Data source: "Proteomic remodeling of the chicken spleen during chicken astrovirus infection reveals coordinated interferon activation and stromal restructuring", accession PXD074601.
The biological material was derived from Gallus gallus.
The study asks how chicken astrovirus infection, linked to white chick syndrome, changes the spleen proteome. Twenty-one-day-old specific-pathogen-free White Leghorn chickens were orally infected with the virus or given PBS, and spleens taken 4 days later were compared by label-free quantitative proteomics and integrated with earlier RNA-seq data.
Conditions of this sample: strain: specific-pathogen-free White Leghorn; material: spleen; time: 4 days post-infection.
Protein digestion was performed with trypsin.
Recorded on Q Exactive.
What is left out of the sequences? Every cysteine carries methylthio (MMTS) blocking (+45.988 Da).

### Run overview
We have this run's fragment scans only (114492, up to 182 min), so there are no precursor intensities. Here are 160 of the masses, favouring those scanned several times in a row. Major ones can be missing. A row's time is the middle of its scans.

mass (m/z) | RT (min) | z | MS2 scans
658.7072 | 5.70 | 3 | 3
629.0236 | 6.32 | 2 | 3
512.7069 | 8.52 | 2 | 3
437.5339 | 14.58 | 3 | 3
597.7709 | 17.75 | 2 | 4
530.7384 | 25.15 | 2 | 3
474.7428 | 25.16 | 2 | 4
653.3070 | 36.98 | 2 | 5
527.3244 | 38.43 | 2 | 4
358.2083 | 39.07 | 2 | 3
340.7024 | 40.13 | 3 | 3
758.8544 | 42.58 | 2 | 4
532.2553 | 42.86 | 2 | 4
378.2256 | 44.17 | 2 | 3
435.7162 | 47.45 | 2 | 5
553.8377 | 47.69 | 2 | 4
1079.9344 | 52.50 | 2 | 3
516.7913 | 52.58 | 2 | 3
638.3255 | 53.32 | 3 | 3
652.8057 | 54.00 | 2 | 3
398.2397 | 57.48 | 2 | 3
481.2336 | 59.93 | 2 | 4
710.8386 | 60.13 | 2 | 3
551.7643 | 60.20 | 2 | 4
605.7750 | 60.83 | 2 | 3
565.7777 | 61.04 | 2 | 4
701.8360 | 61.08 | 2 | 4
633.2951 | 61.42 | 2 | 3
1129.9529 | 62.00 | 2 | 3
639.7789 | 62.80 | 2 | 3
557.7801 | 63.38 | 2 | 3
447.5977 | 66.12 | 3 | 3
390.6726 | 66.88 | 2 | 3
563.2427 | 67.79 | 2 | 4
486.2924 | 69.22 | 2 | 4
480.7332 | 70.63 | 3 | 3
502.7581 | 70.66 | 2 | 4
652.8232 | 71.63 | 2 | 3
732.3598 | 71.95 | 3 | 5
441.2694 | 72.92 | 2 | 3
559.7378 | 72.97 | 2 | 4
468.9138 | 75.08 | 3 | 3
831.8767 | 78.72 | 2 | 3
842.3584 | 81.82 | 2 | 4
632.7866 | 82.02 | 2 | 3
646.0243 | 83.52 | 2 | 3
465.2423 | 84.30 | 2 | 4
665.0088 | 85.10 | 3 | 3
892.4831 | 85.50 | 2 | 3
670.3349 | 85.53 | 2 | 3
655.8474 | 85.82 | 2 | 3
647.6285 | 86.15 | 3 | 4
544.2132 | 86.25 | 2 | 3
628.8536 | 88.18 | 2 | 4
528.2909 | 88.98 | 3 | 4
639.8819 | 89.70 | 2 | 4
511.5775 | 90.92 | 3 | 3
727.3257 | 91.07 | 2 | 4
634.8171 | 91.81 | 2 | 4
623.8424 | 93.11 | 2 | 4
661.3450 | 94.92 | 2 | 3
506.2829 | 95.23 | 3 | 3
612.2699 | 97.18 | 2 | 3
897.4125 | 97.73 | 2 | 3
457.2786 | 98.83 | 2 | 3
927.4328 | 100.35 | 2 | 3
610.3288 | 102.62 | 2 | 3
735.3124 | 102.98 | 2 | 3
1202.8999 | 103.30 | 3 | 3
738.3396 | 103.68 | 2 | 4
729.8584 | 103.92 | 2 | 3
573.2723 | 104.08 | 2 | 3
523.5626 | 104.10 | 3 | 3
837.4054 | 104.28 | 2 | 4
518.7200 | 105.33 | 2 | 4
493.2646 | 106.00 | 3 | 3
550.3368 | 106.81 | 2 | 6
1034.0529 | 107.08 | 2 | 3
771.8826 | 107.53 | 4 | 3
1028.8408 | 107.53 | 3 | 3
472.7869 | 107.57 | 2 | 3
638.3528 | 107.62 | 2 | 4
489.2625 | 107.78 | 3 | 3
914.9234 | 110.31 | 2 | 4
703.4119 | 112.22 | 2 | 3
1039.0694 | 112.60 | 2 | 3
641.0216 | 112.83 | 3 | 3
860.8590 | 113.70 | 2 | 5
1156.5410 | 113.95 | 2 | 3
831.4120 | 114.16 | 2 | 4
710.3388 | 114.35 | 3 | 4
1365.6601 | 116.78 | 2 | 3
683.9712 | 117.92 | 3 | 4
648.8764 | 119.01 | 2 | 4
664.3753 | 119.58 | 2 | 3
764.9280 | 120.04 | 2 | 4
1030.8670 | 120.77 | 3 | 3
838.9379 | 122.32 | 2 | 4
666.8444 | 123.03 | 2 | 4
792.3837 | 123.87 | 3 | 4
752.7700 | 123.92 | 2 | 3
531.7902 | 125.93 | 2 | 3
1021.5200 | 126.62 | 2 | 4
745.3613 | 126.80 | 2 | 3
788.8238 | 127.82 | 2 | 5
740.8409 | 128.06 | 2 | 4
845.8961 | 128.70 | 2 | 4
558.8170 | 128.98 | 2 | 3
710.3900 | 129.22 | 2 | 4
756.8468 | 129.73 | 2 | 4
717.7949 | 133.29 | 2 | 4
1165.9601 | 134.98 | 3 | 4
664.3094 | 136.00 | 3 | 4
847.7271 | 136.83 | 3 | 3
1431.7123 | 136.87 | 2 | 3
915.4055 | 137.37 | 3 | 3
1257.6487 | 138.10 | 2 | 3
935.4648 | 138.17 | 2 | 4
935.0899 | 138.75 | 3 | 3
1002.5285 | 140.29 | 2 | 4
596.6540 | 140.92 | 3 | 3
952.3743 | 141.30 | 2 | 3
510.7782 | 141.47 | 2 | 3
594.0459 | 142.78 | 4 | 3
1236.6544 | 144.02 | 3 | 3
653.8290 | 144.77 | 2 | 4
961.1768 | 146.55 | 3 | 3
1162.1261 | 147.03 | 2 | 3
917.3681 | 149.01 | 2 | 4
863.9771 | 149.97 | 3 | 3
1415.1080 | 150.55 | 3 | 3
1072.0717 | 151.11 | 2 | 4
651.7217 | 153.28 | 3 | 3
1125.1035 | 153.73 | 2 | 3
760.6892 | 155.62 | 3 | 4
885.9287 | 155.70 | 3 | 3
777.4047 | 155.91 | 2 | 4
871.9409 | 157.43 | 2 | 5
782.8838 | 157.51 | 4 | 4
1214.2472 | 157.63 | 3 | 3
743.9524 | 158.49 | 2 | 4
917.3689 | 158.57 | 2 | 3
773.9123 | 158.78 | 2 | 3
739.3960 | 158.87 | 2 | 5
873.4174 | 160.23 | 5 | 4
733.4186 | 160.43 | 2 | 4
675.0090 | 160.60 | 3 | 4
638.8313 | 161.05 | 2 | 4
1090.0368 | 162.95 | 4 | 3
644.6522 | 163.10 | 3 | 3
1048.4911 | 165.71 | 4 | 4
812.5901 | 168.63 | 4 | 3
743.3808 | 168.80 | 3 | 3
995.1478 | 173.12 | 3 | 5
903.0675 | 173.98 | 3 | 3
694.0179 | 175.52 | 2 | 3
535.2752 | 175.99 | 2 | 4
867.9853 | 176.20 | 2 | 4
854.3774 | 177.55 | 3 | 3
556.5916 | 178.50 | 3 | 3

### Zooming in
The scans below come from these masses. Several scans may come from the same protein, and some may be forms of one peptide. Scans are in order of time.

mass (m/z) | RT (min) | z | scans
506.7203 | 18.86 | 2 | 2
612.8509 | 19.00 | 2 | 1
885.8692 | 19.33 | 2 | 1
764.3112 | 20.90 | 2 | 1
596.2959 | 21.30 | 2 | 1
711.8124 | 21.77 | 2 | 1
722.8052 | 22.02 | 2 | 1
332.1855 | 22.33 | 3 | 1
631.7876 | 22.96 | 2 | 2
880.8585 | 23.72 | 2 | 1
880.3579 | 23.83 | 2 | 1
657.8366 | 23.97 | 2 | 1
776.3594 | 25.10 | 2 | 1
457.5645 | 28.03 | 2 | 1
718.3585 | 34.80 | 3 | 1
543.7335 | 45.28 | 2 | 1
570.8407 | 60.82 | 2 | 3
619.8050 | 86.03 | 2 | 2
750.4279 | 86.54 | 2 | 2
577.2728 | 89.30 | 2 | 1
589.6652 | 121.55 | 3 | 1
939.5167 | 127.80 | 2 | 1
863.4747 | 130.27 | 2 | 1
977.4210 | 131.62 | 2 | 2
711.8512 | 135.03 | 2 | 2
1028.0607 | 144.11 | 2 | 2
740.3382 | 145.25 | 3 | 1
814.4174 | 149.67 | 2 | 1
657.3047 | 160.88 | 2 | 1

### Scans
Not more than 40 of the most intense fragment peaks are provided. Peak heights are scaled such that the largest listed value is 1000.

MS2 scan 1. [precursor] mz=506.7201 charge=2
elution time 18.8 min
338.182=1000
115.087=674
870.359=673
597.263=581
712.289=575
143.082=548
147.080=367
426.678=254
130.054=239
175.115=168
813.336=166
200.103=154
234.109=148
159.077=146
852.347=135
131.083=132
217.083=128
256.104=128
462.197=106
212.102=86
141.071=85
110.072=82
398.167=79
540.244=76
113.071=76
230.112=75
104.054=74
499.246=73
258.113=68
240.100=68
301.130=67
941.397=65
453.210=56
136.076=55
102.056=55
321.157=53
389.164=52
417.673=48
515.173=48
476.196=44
Peak labels: y2 (338.182); y3 (453.210); y4 (540.244); y5 (597.263); y6 (712.289); y7 (813.336); y8 (870.359); y9 (941.397); b2 (143.082); b3 (200.103); y2-NH3 (321.157); y8-H2O (852.347); y8-H2O++ (426.678); y9-H2O++ (462.197); b5-H2O (398.167); a2 (115.087); internal GT (159.077); internal AGT-H2O (212.102); internal TD (217.083); internal AGT (230.112); imm. Y (136.076)
Top candidate: AAGTDGSDYR (0.99)

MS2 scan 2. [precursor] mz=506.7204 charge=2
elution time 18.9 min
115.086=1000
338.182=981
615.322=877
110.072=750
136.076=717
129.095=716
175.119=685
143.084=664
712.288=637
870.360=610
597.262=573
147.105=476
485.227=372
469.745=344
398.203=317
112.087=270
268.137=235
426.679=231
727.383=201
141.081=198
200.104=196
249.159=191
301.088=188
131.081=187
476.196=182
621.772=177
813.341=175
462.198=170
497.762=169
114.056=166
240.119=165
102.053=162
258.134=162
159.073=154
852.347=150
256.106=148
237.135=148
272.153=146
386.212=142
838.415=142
Same precursor as scan 1 and at about the same time. The peaks in common include that scan's b3, y2, y5, y6, y7 and y8.
Peak labels: y1 (175.119); y2 (338.182); y5 (597.262); y6 (712.288); y7 (813.341); y8 (870.360); b3 (200.104); y8-H2O (852.347); y8-H2O++ (426.679); y9-H2O++ (462.198); a2 (115.086); imm. R-NH3 (112.087); imm. Y (136.076)
Top candidate: AAGTDGSDYR (0.99)

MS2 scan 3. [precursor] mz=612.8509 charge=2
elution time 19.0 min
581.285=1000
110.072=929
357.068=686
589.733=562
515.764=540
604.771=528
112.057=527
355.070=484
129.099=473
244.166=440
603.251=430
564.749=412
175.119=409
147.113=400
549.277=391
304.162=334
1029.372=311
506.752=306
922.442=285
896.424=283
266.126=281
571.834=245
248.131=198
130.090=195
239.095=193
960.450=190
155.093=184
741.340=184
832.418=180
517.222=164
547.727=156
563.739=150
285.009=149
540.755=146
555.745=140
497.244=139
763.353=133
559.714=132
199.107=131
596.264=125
Peak labels: y1 (147.113)
Top candidate: TGTLYNTKKAK (0.30)

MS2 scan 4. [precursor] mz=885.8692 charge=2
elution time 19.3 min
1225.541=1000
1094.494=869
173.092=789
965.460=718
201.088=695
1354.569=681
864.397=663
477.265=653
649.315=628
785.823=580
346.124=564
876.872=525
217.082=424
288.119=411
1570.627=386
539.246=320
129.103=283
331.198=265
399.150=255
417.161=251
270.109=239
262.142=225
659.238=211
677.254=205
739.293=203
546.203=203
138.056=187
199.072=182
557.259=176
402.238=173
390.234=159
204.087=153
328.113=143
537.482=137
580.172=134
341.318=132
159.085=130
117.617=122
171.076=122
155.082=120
Peak labels: y2 (262.142); y3 (390.234); y4 (477.265); y6 (649.315); y8 (864.397); y9 (965.460); y10 (1094.494); y11 (1225.541); y12 (1354.569); y14 (1570.627); y14++ (785.823); b2 (201.088); b3 (288.119); b4 (417.161); b5 (546.203); b6 (677.254); y1-H2O (129.103); y10-NH3++ (539.246); b3-H2O (270.109); b4-H2O (399.150); b6-H2O (659.238); a2 (173.092); precursor-H2O++ (876.872); internal ES-H2O (199.072); internal ES (217.082); internal ESE-H2O (328.113); internal ESE (346.124)
Top candidate: AESEEMETSQGDSKDK (0.99)

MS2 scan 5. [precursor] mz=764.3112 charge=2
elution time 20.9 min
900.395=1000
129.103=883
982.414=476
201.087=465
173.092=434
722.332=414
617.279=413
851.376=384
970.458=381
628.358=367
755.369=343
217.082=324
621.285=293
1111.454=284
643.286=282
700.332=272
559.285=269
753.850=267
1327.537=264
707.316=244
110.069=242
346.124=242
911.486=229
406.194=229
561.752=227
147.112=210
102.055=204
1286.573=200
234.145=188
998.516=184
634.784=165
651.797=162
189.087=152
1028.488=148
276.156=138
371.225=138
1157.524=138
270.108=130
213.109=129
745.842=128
Against scan 4, the neutral mass is about 243.12 Da lighter. Shared peaks include scan 4's b2. Shifted by that mass: that scan's y3 to 147.112 (y1 here), y4 to 234.145 (y2 here), y6 to 406.194 (y4 here), y8 to 621.285 (y6 here), y9 to 722.332 (y7 here).
Peak labels: y1 (147.112); y2 (234.145); y4 (406.194); y6 (621.285); y7 (722.332); y8 (851.376); y9 (982.414); y10 (1111.454); y12 (1327.537); b2 (201.087); y1-H2O (129.103); b3-H2O (270.108); a2 (173.092); internal ESE (346.124); imm. E (102.055)
Top candidate: AESEEMETSQGDSK (0.99)

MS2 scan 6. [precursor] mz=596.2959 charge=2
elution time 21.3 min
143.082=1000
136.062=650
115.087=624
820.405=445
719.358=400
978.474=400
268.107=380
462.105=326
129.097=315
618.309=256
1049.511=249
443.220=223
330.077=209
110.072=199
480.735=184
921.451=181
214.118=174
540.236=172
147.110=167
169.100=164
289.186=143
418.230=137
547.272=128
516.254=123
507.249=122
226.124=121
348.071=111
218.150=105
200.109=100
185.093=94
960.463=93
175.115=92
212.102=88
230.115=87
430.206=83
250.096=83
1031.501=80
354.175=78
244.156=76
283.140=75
Peak labels: y1 (147.110); y2 (218.150); y3 (289.186); y4 (418.230); y5 (547.272); y6 (618.309); y7 (719.358); y8 (820.405); y9 (921.451); y10 (978.474); y11 (1049.511); b2 (143.082); b3 (214.118); y10-H2O (960.463); y10-H2O++ (480.735); y11-H2O (1031.501); y11-H2O++ (516.254); b5-H2O (354.175); a2 (115.087); internal AGT-H2O (212.102); internal AGT (230.115)
Top candidate: AAAGTTTAEEAAK (0.99)

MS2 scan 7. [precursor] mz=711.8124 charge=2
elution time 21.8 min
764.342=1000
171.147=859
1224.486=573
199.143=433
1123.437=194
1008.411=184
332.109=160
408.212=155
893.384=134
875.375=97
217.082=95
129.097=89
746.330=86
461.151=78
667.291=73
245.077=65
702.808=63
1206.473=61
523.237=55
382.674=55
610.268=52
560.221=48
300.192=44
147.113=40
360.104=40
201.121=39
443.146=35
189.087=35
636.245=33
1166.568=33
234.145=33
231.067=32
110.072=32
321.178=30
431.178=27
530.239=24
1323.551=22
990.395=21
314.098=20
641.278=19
Peak labels: y1 (147.113); y2 (234.145); y3 (321.178); y4 (408.212); y5 (523.237); y6 (610.268); y7 (667.291); y8 (764.342); y8++ (382.674); y9 (893.384); y10 (1008.411); y11 (1123.437); y12 (1224.486); y13 (1323.551); b2 (199.143); b3 (300.192); y8-H2O (746.330); y9-H2O (875.375); y10-H2O (990.395); y12-H2O (1206.473); b6-H2O (641.278); a2 (171.147); precursor-H2O++ (702.808); internal TD-CO (189.087); internal TD (217.082); internal DE (245.077); internal TDD-H2O (314.098); internal TDD (332.109); internal DDE (360.104); internal VTDD (431.178); internal TDDE (461.151)
Top candidate: VVTDDEPGSDSSSK (0.99)

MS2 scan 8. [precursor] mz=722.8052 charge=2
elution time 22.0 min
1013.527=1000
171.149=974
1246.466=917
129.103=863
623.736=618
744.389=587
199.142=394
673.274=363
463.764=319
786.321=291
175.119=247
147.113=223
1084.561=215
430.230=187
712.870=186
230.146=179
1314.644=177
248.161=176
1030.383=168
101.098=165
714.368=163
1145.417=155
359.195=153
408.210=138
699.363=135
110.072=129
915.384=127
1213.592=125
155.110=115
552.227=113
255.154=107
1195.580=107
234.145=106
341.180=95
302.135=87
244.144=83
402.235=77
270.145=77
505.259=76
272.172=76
Compared with scan 7, this peptide measures about 21.99 Da heavier. Shared peaks include scan 7's b2, y1, y2 and y4. Shifted by that mass: that scan's y8 to 786.321, y10 to 1030.383, y11 to 1145.417, y12 to 1246.466.
Peak labels: y1 (147.113); y2 (234.145); y4 (408.210); y8 (786.321); y10 (1030.383); y11 (1145.417); y12 (1246.466); y12++ (623.736); y13++ (673.274); b2 (199.142); y1-H2O (129.103); a2 (171.149)
Top candidate: VVTDDEPGSDSSSK, carrying a sodium ion in place of a proton (+21.982 Da) at an undetermined site (0.90)

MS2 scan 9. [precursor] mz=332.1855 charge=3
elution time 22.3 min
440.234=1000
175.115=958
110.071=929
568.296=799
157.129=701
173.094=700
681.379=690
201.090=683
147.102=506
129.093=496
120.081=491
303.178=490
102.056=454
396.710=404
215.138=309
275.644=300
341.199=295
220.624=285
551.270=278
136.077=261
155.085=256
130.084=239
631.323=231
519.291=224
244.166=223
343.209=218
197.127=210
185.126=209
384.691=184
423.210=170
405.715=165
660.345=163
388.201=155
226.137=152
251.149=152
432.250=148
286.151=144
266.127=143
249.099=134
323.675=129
Peak labels: y2 (303.178); y3 (440.234); y3++ (220.624); y4 (568.296); y5 (681.379); y5++ (341.199); y6++ (405.715); b2 (185.126); y2-NH3 (286.151); y3-NH3 (423.210); y4-NH3 (551.270); y6-H2O++ (396.710); imm. E (102.056); imm. H (110.071)
Top candidate: LAELQHQR (0.99)

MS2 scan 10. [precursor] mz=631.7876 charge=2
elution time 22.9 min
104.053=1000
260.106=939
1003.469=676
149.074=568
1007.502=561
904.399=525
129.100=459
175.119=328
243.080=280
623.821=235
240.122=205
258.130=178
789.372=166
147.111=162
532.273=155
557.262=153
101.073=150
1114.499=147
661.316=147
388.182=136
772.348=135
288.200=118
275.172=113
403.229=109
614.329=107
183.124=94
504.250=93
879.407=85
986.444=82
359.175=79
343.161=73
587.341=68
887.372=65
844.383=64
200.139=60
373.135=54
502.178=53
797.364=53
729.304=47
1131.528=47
Peak labels: y1 (147.111); y2 (275.172); y3 (403.229); y4 (532.273); y5 (661.316); y6 (789.372); y7 (904.399); y8 (1003.469); y9 (1131.528); b2 (260.106); b3 (359.175); y6-NH3 (772.348); y7-NH3 (887.372); y8-NH3 (986.444); y9-NH3 (1114.499); y9-H2O++ (557.262); b2-NH3 (243.080); internal QVD (343.161); internal DQE (373.135); internal DQEE (502.178); imm. M (104.053)
Top candidate: MQVDQEEQQK (0.99)

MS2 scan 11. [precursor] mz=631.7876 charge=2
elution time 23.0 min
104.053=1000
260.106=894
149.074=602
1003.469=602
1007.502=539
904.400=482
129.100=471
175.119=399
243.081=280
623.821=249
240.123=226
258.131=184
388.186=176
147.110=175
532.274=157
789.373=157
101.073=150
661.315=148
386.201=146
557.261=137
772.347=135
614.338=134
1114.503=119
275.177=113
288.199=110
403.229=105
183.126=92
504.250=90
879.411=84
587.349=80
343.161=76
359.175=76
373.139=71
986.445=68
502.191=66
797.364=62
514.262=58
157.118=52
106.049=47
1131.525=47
The same precursor as scan 10 and at about the same time. The peaks in common include that scan's y1, y3, y4, y5, y6, y7, y8 and y9.
Peak labels: y1 (147.110); y3 (403.229); y4 (532.274); y5 (661.315); y6 (789.373); y7 (904.400); y8 (1003.469); y9 (1131.525); b2 (260.106); b3 (359.175); y3-NH3 (386.201); y4-H2O (514.262); y6-NH3 (772.347); y8-NH3 (986.445); y9-NH3 (1114.503); y9-H2O++ (557.261); b2-NH3 (243.081); internal QVD (343.161); imm. M (104.053)
Top candidate: MQVDQEEQQK (0.99)

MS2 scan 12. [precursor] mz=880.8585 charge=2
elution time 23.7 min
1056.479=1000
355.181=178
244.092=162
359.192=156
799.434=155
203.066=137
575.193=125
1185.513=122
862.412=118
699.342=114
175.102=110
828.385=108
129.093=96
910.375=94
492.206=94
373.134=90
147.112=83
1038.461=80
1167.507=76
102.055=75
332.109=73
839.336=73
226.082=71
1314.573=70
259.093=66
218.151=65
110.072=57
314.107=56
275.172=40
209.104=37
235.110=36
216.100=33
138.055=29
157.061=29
Peak labels: y1 (147.112); y2 (218.151); y6 (699.342); y7 (828.385); y9 (1056.479); y10 (1185.513); y11 (1314.573); b2 (203.066); b3 (332.109); b5 (575.193); y9-H2O (1038.461); y10-H2O (1167.507); internal HA (209.104); internal EN-CO (216.100); internal EN-H2O (226.082); internal EN (244.092); internal EE (259.093); internal ENE (373.134); imm. E (102.055); imm. H (110.072)
Top candidate: SDENEEPMETDQHAK selected as M+1 (0.99)

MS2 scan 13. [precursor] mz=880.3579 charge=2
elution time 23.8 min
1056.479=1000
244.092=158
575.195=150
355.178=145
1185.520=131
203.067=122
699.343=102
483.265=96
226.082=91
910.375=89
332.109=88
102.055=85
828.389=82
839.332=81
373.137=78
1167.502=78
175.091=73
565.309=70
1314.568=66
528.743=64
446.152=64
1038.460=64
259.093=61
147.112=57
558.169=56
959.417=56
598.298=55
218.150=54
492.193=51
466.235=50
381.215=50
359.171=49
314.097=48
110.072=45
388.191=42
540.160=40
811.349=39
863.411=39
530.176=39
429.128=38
Peak labels: y1 (147.112); y2 (218.150); y4 (483.265); y5 (598.298); y6 (699.343); y7 (828.389); y8 (959.417); y9 (1056.479); y9++ (528.743); y10 (1185.520); y11 (1314.568); b2 (203.067); b3 (332.109); b4 (446.152); b5 (575.195); y9-H2O (1038.460); y10-H2O (1167.502); b3-H2O (314.097); b4-NH3 (429.128); b5-NH3 (558.169); internal EN-H2O (226.082); internal EN (244.092); internal EE (259.093); internal ENE (373.137); imm. E (102.055); imm. H (110.072)
Top candidate: SDENEEPMETDQHAK (0.99)

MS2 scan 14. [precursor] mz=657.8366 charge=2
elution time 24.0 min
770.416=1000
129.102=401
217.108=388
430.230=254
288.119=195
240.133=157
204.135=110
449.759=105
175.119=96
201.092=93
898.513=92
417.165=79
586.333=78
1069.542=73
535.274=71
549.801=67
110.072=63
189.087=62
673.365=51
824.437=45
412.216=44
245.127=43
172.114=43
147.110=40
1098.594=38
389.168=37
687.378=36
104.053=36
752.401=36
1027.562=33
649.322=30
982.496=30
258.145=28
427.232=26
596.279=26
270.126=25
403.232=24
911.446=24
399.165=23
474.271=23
Peak labels: y1 (175.119); y6 (586.333); y7 (673.365); y8 (770.416); y9 (898.513); y9++ (449.759); y10 (1027.562); y11 (1098.594); y11++ (549.801); b3 (288.119); b4 (417.165); y8-H2O (752.401); a2 (189.087); a4 (389.168); precursor-NH3++ (649.322); internal EK-H2O (240.133); internal EK (258.145)
Top candidate: SEAEKPSPGSGLR (0.99)

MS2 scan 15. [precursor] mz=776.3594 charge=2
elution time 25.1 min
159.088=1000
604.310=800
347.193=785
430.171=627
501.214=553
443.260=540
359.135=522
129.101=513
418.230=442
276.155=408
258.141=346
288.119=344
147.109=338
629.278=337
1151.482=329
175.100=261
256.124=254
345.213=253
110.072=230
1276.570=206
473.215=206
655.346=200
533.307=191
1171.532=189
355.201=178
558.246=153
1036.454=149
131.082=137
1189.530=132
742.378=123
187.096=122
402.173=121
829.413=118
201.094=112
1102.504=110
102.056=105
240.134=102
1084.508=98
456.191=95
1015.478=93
Peak labels: y4 (443.260); y6 (655.346); y7 (742.378); y8 (829.413); y10 (1015.478); y11 (1102.504); y12 (1189.530); y13 (1276.570); y1-H2O (129.101); y2-NH3 (258.141); y11-H2O (1084.508); y12-H2O (1171.532)
Top candidate: SSVSSSDASSPDPAQK selected as M+2 (0.99)

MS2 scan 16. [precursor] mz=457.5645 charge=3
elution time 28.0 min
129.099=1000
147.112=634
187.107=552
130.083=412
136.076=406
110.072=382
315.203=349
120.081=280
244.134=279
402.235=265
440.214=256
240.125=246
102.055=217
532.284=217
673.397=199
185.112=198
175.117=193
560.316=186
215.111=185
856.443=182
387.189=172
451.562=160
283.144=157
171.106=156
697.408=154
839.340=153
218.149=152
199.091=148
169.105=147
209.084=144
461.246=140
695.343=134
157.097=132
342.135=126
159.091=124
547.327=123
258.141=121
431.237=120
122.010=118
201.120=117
Peak labels: y1 (147.112); y2 (218.149); y3 (315.203); y4 (402.235); y8 (856.443); y2-NH3 (201.120); b7-NH3 (839.340); precursor-H2O+++ (451.562); internal EEK (387.189); imm. E (102.055)
Top candidate: QEEKPEDISPAK (0.90)

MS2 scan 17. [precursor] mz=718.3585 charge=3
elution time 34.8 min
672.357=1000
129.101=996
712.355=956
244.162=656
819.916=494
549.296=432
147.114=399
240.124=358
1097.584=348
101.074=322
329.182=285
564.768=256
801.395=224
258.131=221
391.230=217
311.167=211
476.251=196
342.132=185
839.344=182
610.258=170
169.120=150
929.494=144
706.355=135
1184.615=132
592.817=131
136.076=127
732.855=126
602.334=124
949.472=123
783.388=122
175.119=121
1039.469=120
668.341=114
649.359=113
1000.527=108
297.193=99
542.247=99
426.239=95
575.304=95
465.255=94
Relative to scan 16, this peptide measures about 782.38 Da heavier. The peaks in common include scan 16's y1. Moved by the same mass: that scan's y2 to 1000.527 (y9 here), y3 to 1097.584 (y10 here), y4 to 1184.615 (y11 here).
Peak labels: y1 (147.114); y5 (575.304); y6 (672.357); y7 (801.395); y8 (929.494); y8++ (465.255); y9 (1000.527); y10 (1097.584); y10++ (549.296); y11 (1184.615); y11++ (592.817); y12++ (649.359); y15++ (819.916); b4++ (258.131); y1-H2O (129.101); y7-H2O (783.388); b7-NH3 (839.344); b9-NH3 (1039.469); b13-NH3++ (732.855); precursor-H2O+++ (712.355); internal PAK (297.193); internal AKE (329.182); internal PED (342.132); internal PEDIS (542.247)
Top candidate: QEEKPEDISPAKEPPTTEK (0.99)

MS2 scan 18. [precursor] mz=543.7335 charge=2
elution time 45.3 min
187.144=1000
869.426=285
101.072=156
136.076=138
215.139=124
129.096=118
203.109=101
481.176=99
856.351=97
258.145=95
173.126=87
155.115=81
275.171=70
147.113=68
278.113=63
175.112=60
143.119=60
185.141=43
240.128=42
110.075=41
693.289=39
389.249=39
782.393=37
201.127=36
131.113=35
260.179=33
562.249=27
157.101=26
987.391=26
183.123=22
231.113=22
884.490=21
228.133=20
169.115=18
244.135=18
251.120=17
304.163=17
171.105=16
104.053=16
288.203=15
Peak labels: y2 (304.163); y4 (562.249); y5 (693.289); y6 (856.351); y7 (987.391); imm. M (104.053); imm. Y (136.076)
Top candidate: VMYMEEER (0.90)

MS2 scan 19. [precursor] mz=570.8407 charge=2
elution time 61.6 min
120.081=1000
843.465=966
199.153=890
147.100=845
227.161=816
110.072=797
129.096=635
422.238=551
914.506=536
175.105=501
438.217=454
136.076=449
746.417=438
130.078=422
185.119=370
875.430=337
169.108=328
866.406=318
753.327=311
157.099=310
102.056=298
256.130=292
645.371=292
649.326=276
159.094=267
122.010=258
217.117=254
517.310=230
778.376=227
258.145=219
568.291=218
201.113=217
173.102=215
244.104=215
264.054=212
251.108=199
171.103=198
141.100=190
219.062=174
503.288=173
Peak labels: y5 (517.310); y6 (645.371); y7 (746.417); y8 (843.465); y8++ (422.238); y9 (914.506)
Top candidate: LLAPTQASLAR (0.99)

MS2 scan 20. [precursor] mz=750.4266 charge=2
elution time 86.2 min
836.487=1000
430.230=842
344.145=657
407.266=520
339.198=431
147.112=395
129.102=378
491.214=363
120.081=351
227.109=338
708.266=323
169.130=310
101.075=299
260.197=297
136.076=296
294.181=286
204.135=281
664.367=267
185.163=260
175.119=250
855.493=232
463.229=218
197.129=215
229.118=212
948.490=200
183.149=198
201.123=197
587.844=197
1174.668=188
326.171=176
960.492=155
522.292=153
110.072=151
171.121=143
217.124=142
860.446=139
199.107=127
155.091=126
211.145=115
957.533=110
Peak labels: y1 (147.112); y2 (204.135); y4 (430.230); y8 (836.487); y11++ (587.844); b2 (197.129); b3 (326.171); b6 (664.367); b9 (957.533); y1-H2O (129.102); internal PPV (294.181); internal PPVI (407.266)
Top candidate: VPEPIQPPVIPEGK (0.99)

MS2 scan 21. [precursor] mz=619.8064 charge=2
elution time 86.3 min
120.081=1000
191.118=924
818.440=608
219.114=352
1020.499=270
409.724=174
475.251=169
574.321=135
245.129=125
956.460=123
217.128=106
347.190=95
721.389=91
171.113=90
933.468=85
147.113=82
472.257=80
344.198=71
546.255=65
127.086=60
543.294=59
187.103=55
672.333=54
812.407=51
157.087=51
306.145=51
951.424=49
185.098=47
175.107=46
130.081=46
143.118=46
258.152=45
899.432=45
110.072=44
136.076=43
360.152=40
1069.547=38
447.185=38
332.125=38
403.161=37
Peak labels: y1 (147.113); y3 (347.190); y4 (475.251); y5 (574.321); y6 (721.389); y7 (818.440); y7++ (409.724); y8 (933.468); y9 (1020.499); b2 (219.114); b3 (306.145); b4-H2O (403.161); a2 (191.118); internal PF (245.129); internal PFV (344.198); internal DPF (360.152); internal FSDP (447.185); internal PFVQ (472.257); internal PFVQA (543.294); internal PFVQAE (672.333); imm. F (120.081)
Top candidate: AFSDPFVQAEK (0.99)

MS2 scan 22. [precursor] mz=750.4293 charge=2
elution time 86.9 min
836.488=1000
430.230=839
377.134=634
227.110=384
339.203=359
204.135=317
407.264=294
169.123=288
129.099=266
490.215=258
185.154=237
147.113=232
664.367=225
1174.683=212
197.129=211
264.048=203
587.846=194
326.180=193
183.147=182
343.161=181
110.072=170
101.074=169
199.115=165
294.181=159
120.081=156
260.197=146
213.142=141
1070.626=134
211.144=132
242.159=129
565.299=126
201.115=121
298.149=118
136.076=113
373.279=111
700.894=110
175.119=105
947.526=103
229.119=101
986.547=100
Same precursor as scan 20. The peaks in common include that scan's b2, b6, y1, y2, y4, y8 and y11++.
Peak labels: y1 (147.113); y2 (204.135); y4 (430.230); y8 (836.488); y11 (1174.683); y11++ (587.846); y13++ (700.894); b2 (197.129); b6 (664.367); b10 (1070.626); y9-NH3 (947.526); internal PPV (294.181); internal PIQ (339.203); internal PPVI (407.264); internal PEPIQ (565.299)
Top candidate: VPEPIQPPVIPEGK (0.99)

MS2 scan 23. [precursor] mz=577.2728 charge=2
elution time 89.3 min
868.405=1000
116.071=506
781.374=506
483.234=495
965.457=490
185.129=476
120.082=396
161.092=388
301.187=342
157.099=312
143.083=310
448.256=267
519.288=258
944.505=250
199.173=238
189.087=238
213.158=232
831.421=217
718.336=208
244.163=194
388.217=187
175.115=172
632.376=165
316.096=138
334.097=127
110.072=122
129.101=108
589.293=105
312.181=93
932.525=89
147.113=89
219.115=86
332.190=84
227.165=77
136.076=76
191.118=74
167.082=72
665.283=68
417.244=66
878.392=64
Peak labels: y1 (147.113); y2 (244.163); y3 (301.187); y4 (448.256); y5 (519.288); y6 (632.376); y7 (781.374); y8 (868.405); y9 (965.457); y9++ (483.234); b2 (189.087); y1-H2O (129.101); a2 (161.092); internal IA (185.129); internal AF-CO (191.118); internal AF (219.115); internal PSCIAF (665.283); imm. F (120.082)
Top candidate: STPSCIAFGPK (0.99)

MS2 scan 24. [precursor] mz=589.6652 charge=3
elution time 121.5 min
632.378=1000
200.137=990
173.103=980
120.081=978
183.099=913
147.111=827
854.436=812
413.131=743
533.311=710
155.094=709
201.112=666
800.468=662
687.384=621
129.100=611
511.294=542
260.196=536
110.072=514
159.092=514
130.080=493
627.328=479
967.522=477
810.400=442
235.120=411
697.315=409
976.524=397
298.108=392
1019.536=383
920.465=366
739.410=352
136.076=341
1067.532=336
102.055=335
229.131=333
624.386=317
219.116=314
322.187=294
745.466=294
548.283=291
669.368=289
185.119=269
Peak labels: y1 (147.111); y2 (260.196); y5 (511.294); y6 (624.386); y7 (739.410); y8 (854.436); y9 (967.522); b6 (687.384); b7 (800.468); b6-H2O (669.368); imm. H (110.072); imm. F (120.081)
Top candidate: KPLNFSILDDIGHGIK (0.99)

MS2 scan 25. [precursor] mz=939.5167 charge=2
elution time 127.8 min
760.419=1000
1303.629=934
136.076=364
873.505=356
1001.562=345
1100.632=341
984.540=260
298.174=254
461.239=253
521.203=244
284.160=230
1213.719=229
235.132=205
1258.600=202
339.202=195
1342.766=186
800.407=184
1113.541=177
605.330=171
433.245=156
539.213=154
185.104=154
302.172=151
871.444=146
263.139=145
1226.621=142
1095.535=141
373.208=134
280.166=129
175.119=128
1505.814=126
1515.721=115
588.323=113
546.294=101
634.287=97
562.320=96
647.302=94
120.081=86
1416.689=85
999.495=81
Peak labels: y6 (562.320); y8 (760.419); y9 (873.505); y10 (1001.562); y11 (1100.632); y12 (1213.719); y13 (1342.766); y14 (1505.814); b3 (302.172); b4 (373.208); y10-NH3 (984.540); b3-H2O (284.160); b6-H2O (647.302); internal QLP (339.202); imm. Y (136.076)
Top candidate: TSLAYELVQLPTGSTGIK (0.99)

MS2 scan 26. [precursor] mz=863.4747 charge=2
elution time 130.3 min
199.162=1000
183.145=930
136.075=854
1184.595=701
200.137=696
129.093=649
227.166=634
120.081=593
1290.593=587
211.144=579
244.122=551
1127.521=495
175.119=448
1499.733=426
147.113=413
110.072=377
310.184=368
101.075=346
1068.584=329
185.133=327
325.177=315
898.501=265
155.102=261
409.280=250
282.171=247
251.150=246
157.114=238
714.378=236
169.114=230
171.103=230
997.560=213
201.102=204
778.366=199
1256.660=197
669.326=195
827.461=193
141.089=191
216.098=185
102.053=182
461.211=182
Peak labels: y1 (147.113); y6 (714.378); y7 (827.461); y8 (898.501); y9 (997.560); imm. Y (136.075)
Top candidate: LINESTAVALAYGIYK (0.90)

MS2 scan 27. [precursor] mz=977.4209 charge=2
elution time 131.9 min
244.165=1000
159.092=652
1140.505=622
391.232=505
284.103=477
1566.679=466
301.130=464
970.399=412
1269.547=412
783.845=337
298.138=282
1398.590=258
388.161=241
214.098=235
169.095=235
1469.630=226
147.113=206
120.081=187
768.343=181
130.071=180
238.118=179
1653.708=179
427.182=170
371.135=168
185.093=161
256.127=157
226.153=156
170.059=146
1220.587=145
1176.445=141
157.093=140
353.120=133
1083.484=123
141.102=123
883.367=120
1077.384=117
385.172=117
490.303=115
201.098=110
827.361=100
Peak labels: y1 (147.113); y2 (244.165); y3 (391.232); y4 (490.303); y6 (768.343); y7 (883.367); y8 (970.399); y9 (1083.484); y10 (1140.505); y11 (1269.547); y12 (1398.590); y13 (1469.630); y14 (1566.679); y14++ (783.845); y15 (1653.708); y15++ (827.361); b2 (301.130); b3 (388.161); y2-H2O (226.153); b2-NH3 (284.103); b3-NH3 (371.135); internal SP (185.093); internal SPA-H2O (238.118); internal SPA (256.127); internal PAE (298.138); internal SPAE (385.172); internal PAEE (427.182); imm. F (120.081); imm. W (159.092)
Top candidate: WNSPAEEGLSDCEVFPK (0.99)

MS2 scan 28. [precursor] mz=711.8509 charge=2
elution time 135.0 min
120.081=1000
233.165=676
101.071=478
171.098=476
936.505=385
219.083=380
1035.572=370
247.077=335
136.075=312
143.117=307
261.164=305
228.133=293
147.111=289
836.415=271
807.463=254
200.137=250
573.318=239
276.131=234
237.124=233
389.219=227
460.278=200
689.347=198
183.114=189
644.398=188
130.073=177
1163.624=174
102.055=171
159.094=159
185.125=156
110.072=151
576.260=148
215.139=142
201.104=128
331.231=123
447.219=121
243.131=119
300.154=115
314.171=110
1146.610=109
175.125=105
Peak labels: y1 (147.111); y4 (447.219); y5 (576.260); y6 (689.347); y7 (836.415); b2 (247.077); a2 (219.083); imm. E (102.055); imm. F (120.081)
Top candidate: DMLNLFIENEGK (0.99)

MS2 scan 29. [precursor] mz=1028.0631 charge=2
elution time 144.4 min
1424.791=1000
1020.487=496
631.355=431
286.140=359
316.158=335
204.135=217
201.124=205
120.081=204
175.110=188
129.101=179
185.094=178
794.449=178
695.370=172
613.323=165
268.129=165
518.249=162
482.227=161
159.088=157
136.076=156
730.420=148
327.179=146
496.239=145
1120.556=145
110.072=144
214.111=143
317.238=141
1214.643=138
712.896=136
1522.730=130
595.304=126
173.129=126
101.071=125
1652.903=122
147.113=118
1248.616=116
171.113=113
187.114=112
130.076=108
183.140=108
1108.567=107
Peak labels: y1 (147.113); y2 (204.135); y5 (631.355); y6 (730.420); y10 (1214.643); y12++ (712.896); y14 (1652.903); b5 (518.249); b13 (1424.791); y1-H2O (129.101); b2-H2O (185.094); b3-H2O (286.140); b6-H2O (613.323); a2 (175.110); internal IG (171.113); internal TV-CO (173.129); internal TV (201.124); internal PIENQL (695.370); imm. Q (101.071)
Top candidate: TTTVDLPIENQLVWQIGK (0.90)

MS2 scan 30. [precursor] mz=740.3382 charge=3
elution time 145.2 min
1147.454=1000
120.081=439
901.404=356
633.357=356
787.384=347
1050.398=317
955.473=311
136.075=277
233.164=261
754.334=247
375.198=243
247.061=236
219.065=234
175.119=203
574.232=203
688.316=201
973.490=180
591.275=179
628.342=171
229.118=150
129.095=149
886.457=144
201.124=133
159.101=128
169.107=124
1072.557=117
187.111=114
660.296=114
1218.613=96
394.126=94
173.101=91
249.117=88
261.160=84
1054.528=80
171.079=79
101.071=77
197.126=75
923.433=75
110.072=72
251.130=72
Peak labels: y1 (175.119); y3 (375.198); y5 (591.275); y6 (754.334); y7 (901.404); y8 (1050.398); y9 (1147.454); y9++ (574.232); b6 (688.316); b7 (787.384); b8 (886.457); b9 (973.490); b10 (1072.557); b5-H2O++ (261.160); b9-H2O (955.473); b10-H2O (1054.528); internal PCF (394.126); imm. F (120.081); imm. Y (136.075)
Top candidate: KPVVDCVVSVPCFYTDAER (0.99)

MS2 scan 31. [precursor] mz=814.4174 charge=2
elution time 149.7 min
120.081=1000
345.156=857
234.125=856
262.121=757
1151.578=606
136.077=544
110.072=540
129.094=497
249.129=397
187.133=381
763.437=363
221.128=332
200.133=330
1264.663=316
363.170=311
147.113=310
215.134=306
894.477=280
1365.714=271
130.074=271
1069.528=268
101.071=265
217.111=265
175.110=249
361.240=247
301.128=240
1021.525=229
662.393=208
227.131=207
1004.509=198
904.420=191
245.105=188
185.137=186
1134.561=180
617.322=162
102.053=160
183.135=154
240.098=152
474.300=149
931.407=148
Peak labels: y1 (147.113); y3 (361.240); y6 (662.393); y7 (763.437); y8 (894.477); y10 (1151.578); y11 (1264.663); y12 (1365.714); b2 (262.121); b3 (363.170); y10-NH3 (1134.561); b3-H2O (345.156); a2 (234.125); imm. Q (101.071); imm. F (120.081)
Top candidate: NFTIEQMTGMLLTK selected as M+1 (0.99)

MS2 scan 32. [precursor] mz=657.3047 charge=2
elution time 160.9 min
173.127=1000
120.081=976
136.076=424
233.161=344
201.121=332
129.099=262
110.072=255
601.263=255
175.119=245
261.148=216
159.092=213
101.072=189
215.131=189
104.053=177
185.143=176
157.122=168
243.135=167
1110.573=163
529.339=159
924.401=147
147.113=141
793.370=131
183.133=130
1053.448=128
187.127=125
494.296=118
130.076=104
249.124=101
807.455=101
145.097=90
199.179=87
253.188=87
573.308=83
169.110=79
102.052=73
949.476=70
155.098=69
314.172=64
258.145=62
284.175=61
Peak labels: y1 (175.119); y5 (529.339); y7 (793.370); y8 (924.401); y9 (1053.448); y6-NH3++ (314.172); a2 (233.161); imm. M (104.053); imm. F (120.081)
Top candidate: FLEMCDGLLAR (0.99)

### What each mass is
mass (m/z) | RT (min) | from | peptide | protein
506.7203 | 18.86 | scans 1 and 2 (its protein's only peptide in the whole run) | AAGTDGSDYR | JAGN1 (rests on one peptide)
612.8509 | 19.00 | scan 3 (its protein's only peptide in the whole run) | TGTLYNTKKAK (only a guess) | Uncharacterized protein (A0A8V1ANA3), if the peptide is right (rests on one peptide)
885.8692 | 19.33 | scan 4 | AESEEMETSQGDSKDK | HSPA4
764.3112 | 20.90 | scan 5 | AESEEMETSQGDSK | HSPA4
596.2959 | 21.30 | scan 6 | AAAGTTTAEEAAK | MAP7D3
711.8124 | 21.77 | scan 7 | VVTDDEPGSDSSSK | HYOU1
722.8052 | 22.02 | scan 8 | VVTDDEPGSDSSSK plus a sodium ion in place of a proton (+21.982 Da), site not determined | HYOU1
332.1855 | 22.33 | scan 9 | LAELQHQR | MAP7D3
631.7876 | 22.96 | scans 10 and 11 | MQVDQEEQQK | HSPA4
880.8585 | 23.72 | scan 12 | SDENEEPMETDQHAK selected as M+1 | HSPA4
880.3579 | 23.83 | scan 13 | SDENEEPMETDQHAK | HSPA4
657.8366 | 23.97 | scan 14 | SEAEKPSPGSGLR | MAP7D3
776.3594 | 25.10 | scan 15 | SSVSSSDASSPDPAQK selected as M+2 | MAP7D3
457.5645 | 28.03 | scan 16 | QEEKPEDISPAK | HYOU1
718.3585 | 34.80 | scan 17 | QEEKPEDISPAKEPPTTEK | HYOU1
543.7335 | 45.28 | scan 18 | VMYMEEER | HSPA4
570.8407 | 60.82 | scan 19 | LLAPTQASLAR | MAP7D3
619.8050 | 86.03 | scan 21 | AFSDPFVQAEK | HSPA4
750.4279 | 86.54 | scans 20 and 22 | VPEPIQPPVIPEGK | ABI3
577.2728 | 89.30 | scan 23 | STPSCIAFGPK | HSPA4
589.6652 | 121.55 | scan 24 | KPLNFSILDDIGHGIK | ABI3
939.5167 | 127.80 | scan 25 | TSLAYELVQLPTGSTGIK | HSPA4
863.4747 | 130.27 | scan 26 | LINESTAVALAYGIYK | HSPA4
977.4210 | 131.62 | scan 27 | WNSPAEEGLSDCEVFPK | HSPA4
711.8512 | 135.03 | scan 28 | DMLNLFIENEGK | HSPA4
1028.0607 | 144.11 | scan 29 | TTTVDLPIENQLVWQIGK | HSPA4
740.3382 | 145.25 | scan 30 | KPVVDCVVSVPCFYTDAER | HSPA4
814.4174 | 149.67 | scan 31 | NFTIEQMTGMLLTK selected as M+1 | HSPA4
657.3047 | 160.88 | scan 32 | FLEMCDGLLAR | HSPA4

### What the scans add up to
- Scans 4, 5, 10, 11, 12, 13, 18, 21, 23, 25, 26, 27, 28, 29, 30, 31 and 32: 15 peptides of Heat shock 70 kDa protein 4 (HSPA4, A0A1D5PPF8). These scans cover residues 34-44, 74-124, 135-153, 170-185, 306-316, 406-422, 503-517, 522-531, 544-559 and 574-603 of its 840 residues.
- Scans 6, 9, 14, 15 and 19: 5 peptides of MAP7 domain containing 3 (MAP7D3, A0A8V0YXG0). These scans cover residues 313-323, 373-401, 518-530 and 612-619 of its 869 residues.
- Scans 7, 8, 16 and 17: 3 peptides of Hypoxia up-regulated protein 1 (HYOU1, Q5ZLK7). These scans cover residues 953-985 of its 1002 residues.
- Scans 20, 22 and 24: 2 peptides of ABI family member 3 (ABI3, A0A8V0ZXU1). These scans cover residues 137-152 and 185-198 of its 403 residues.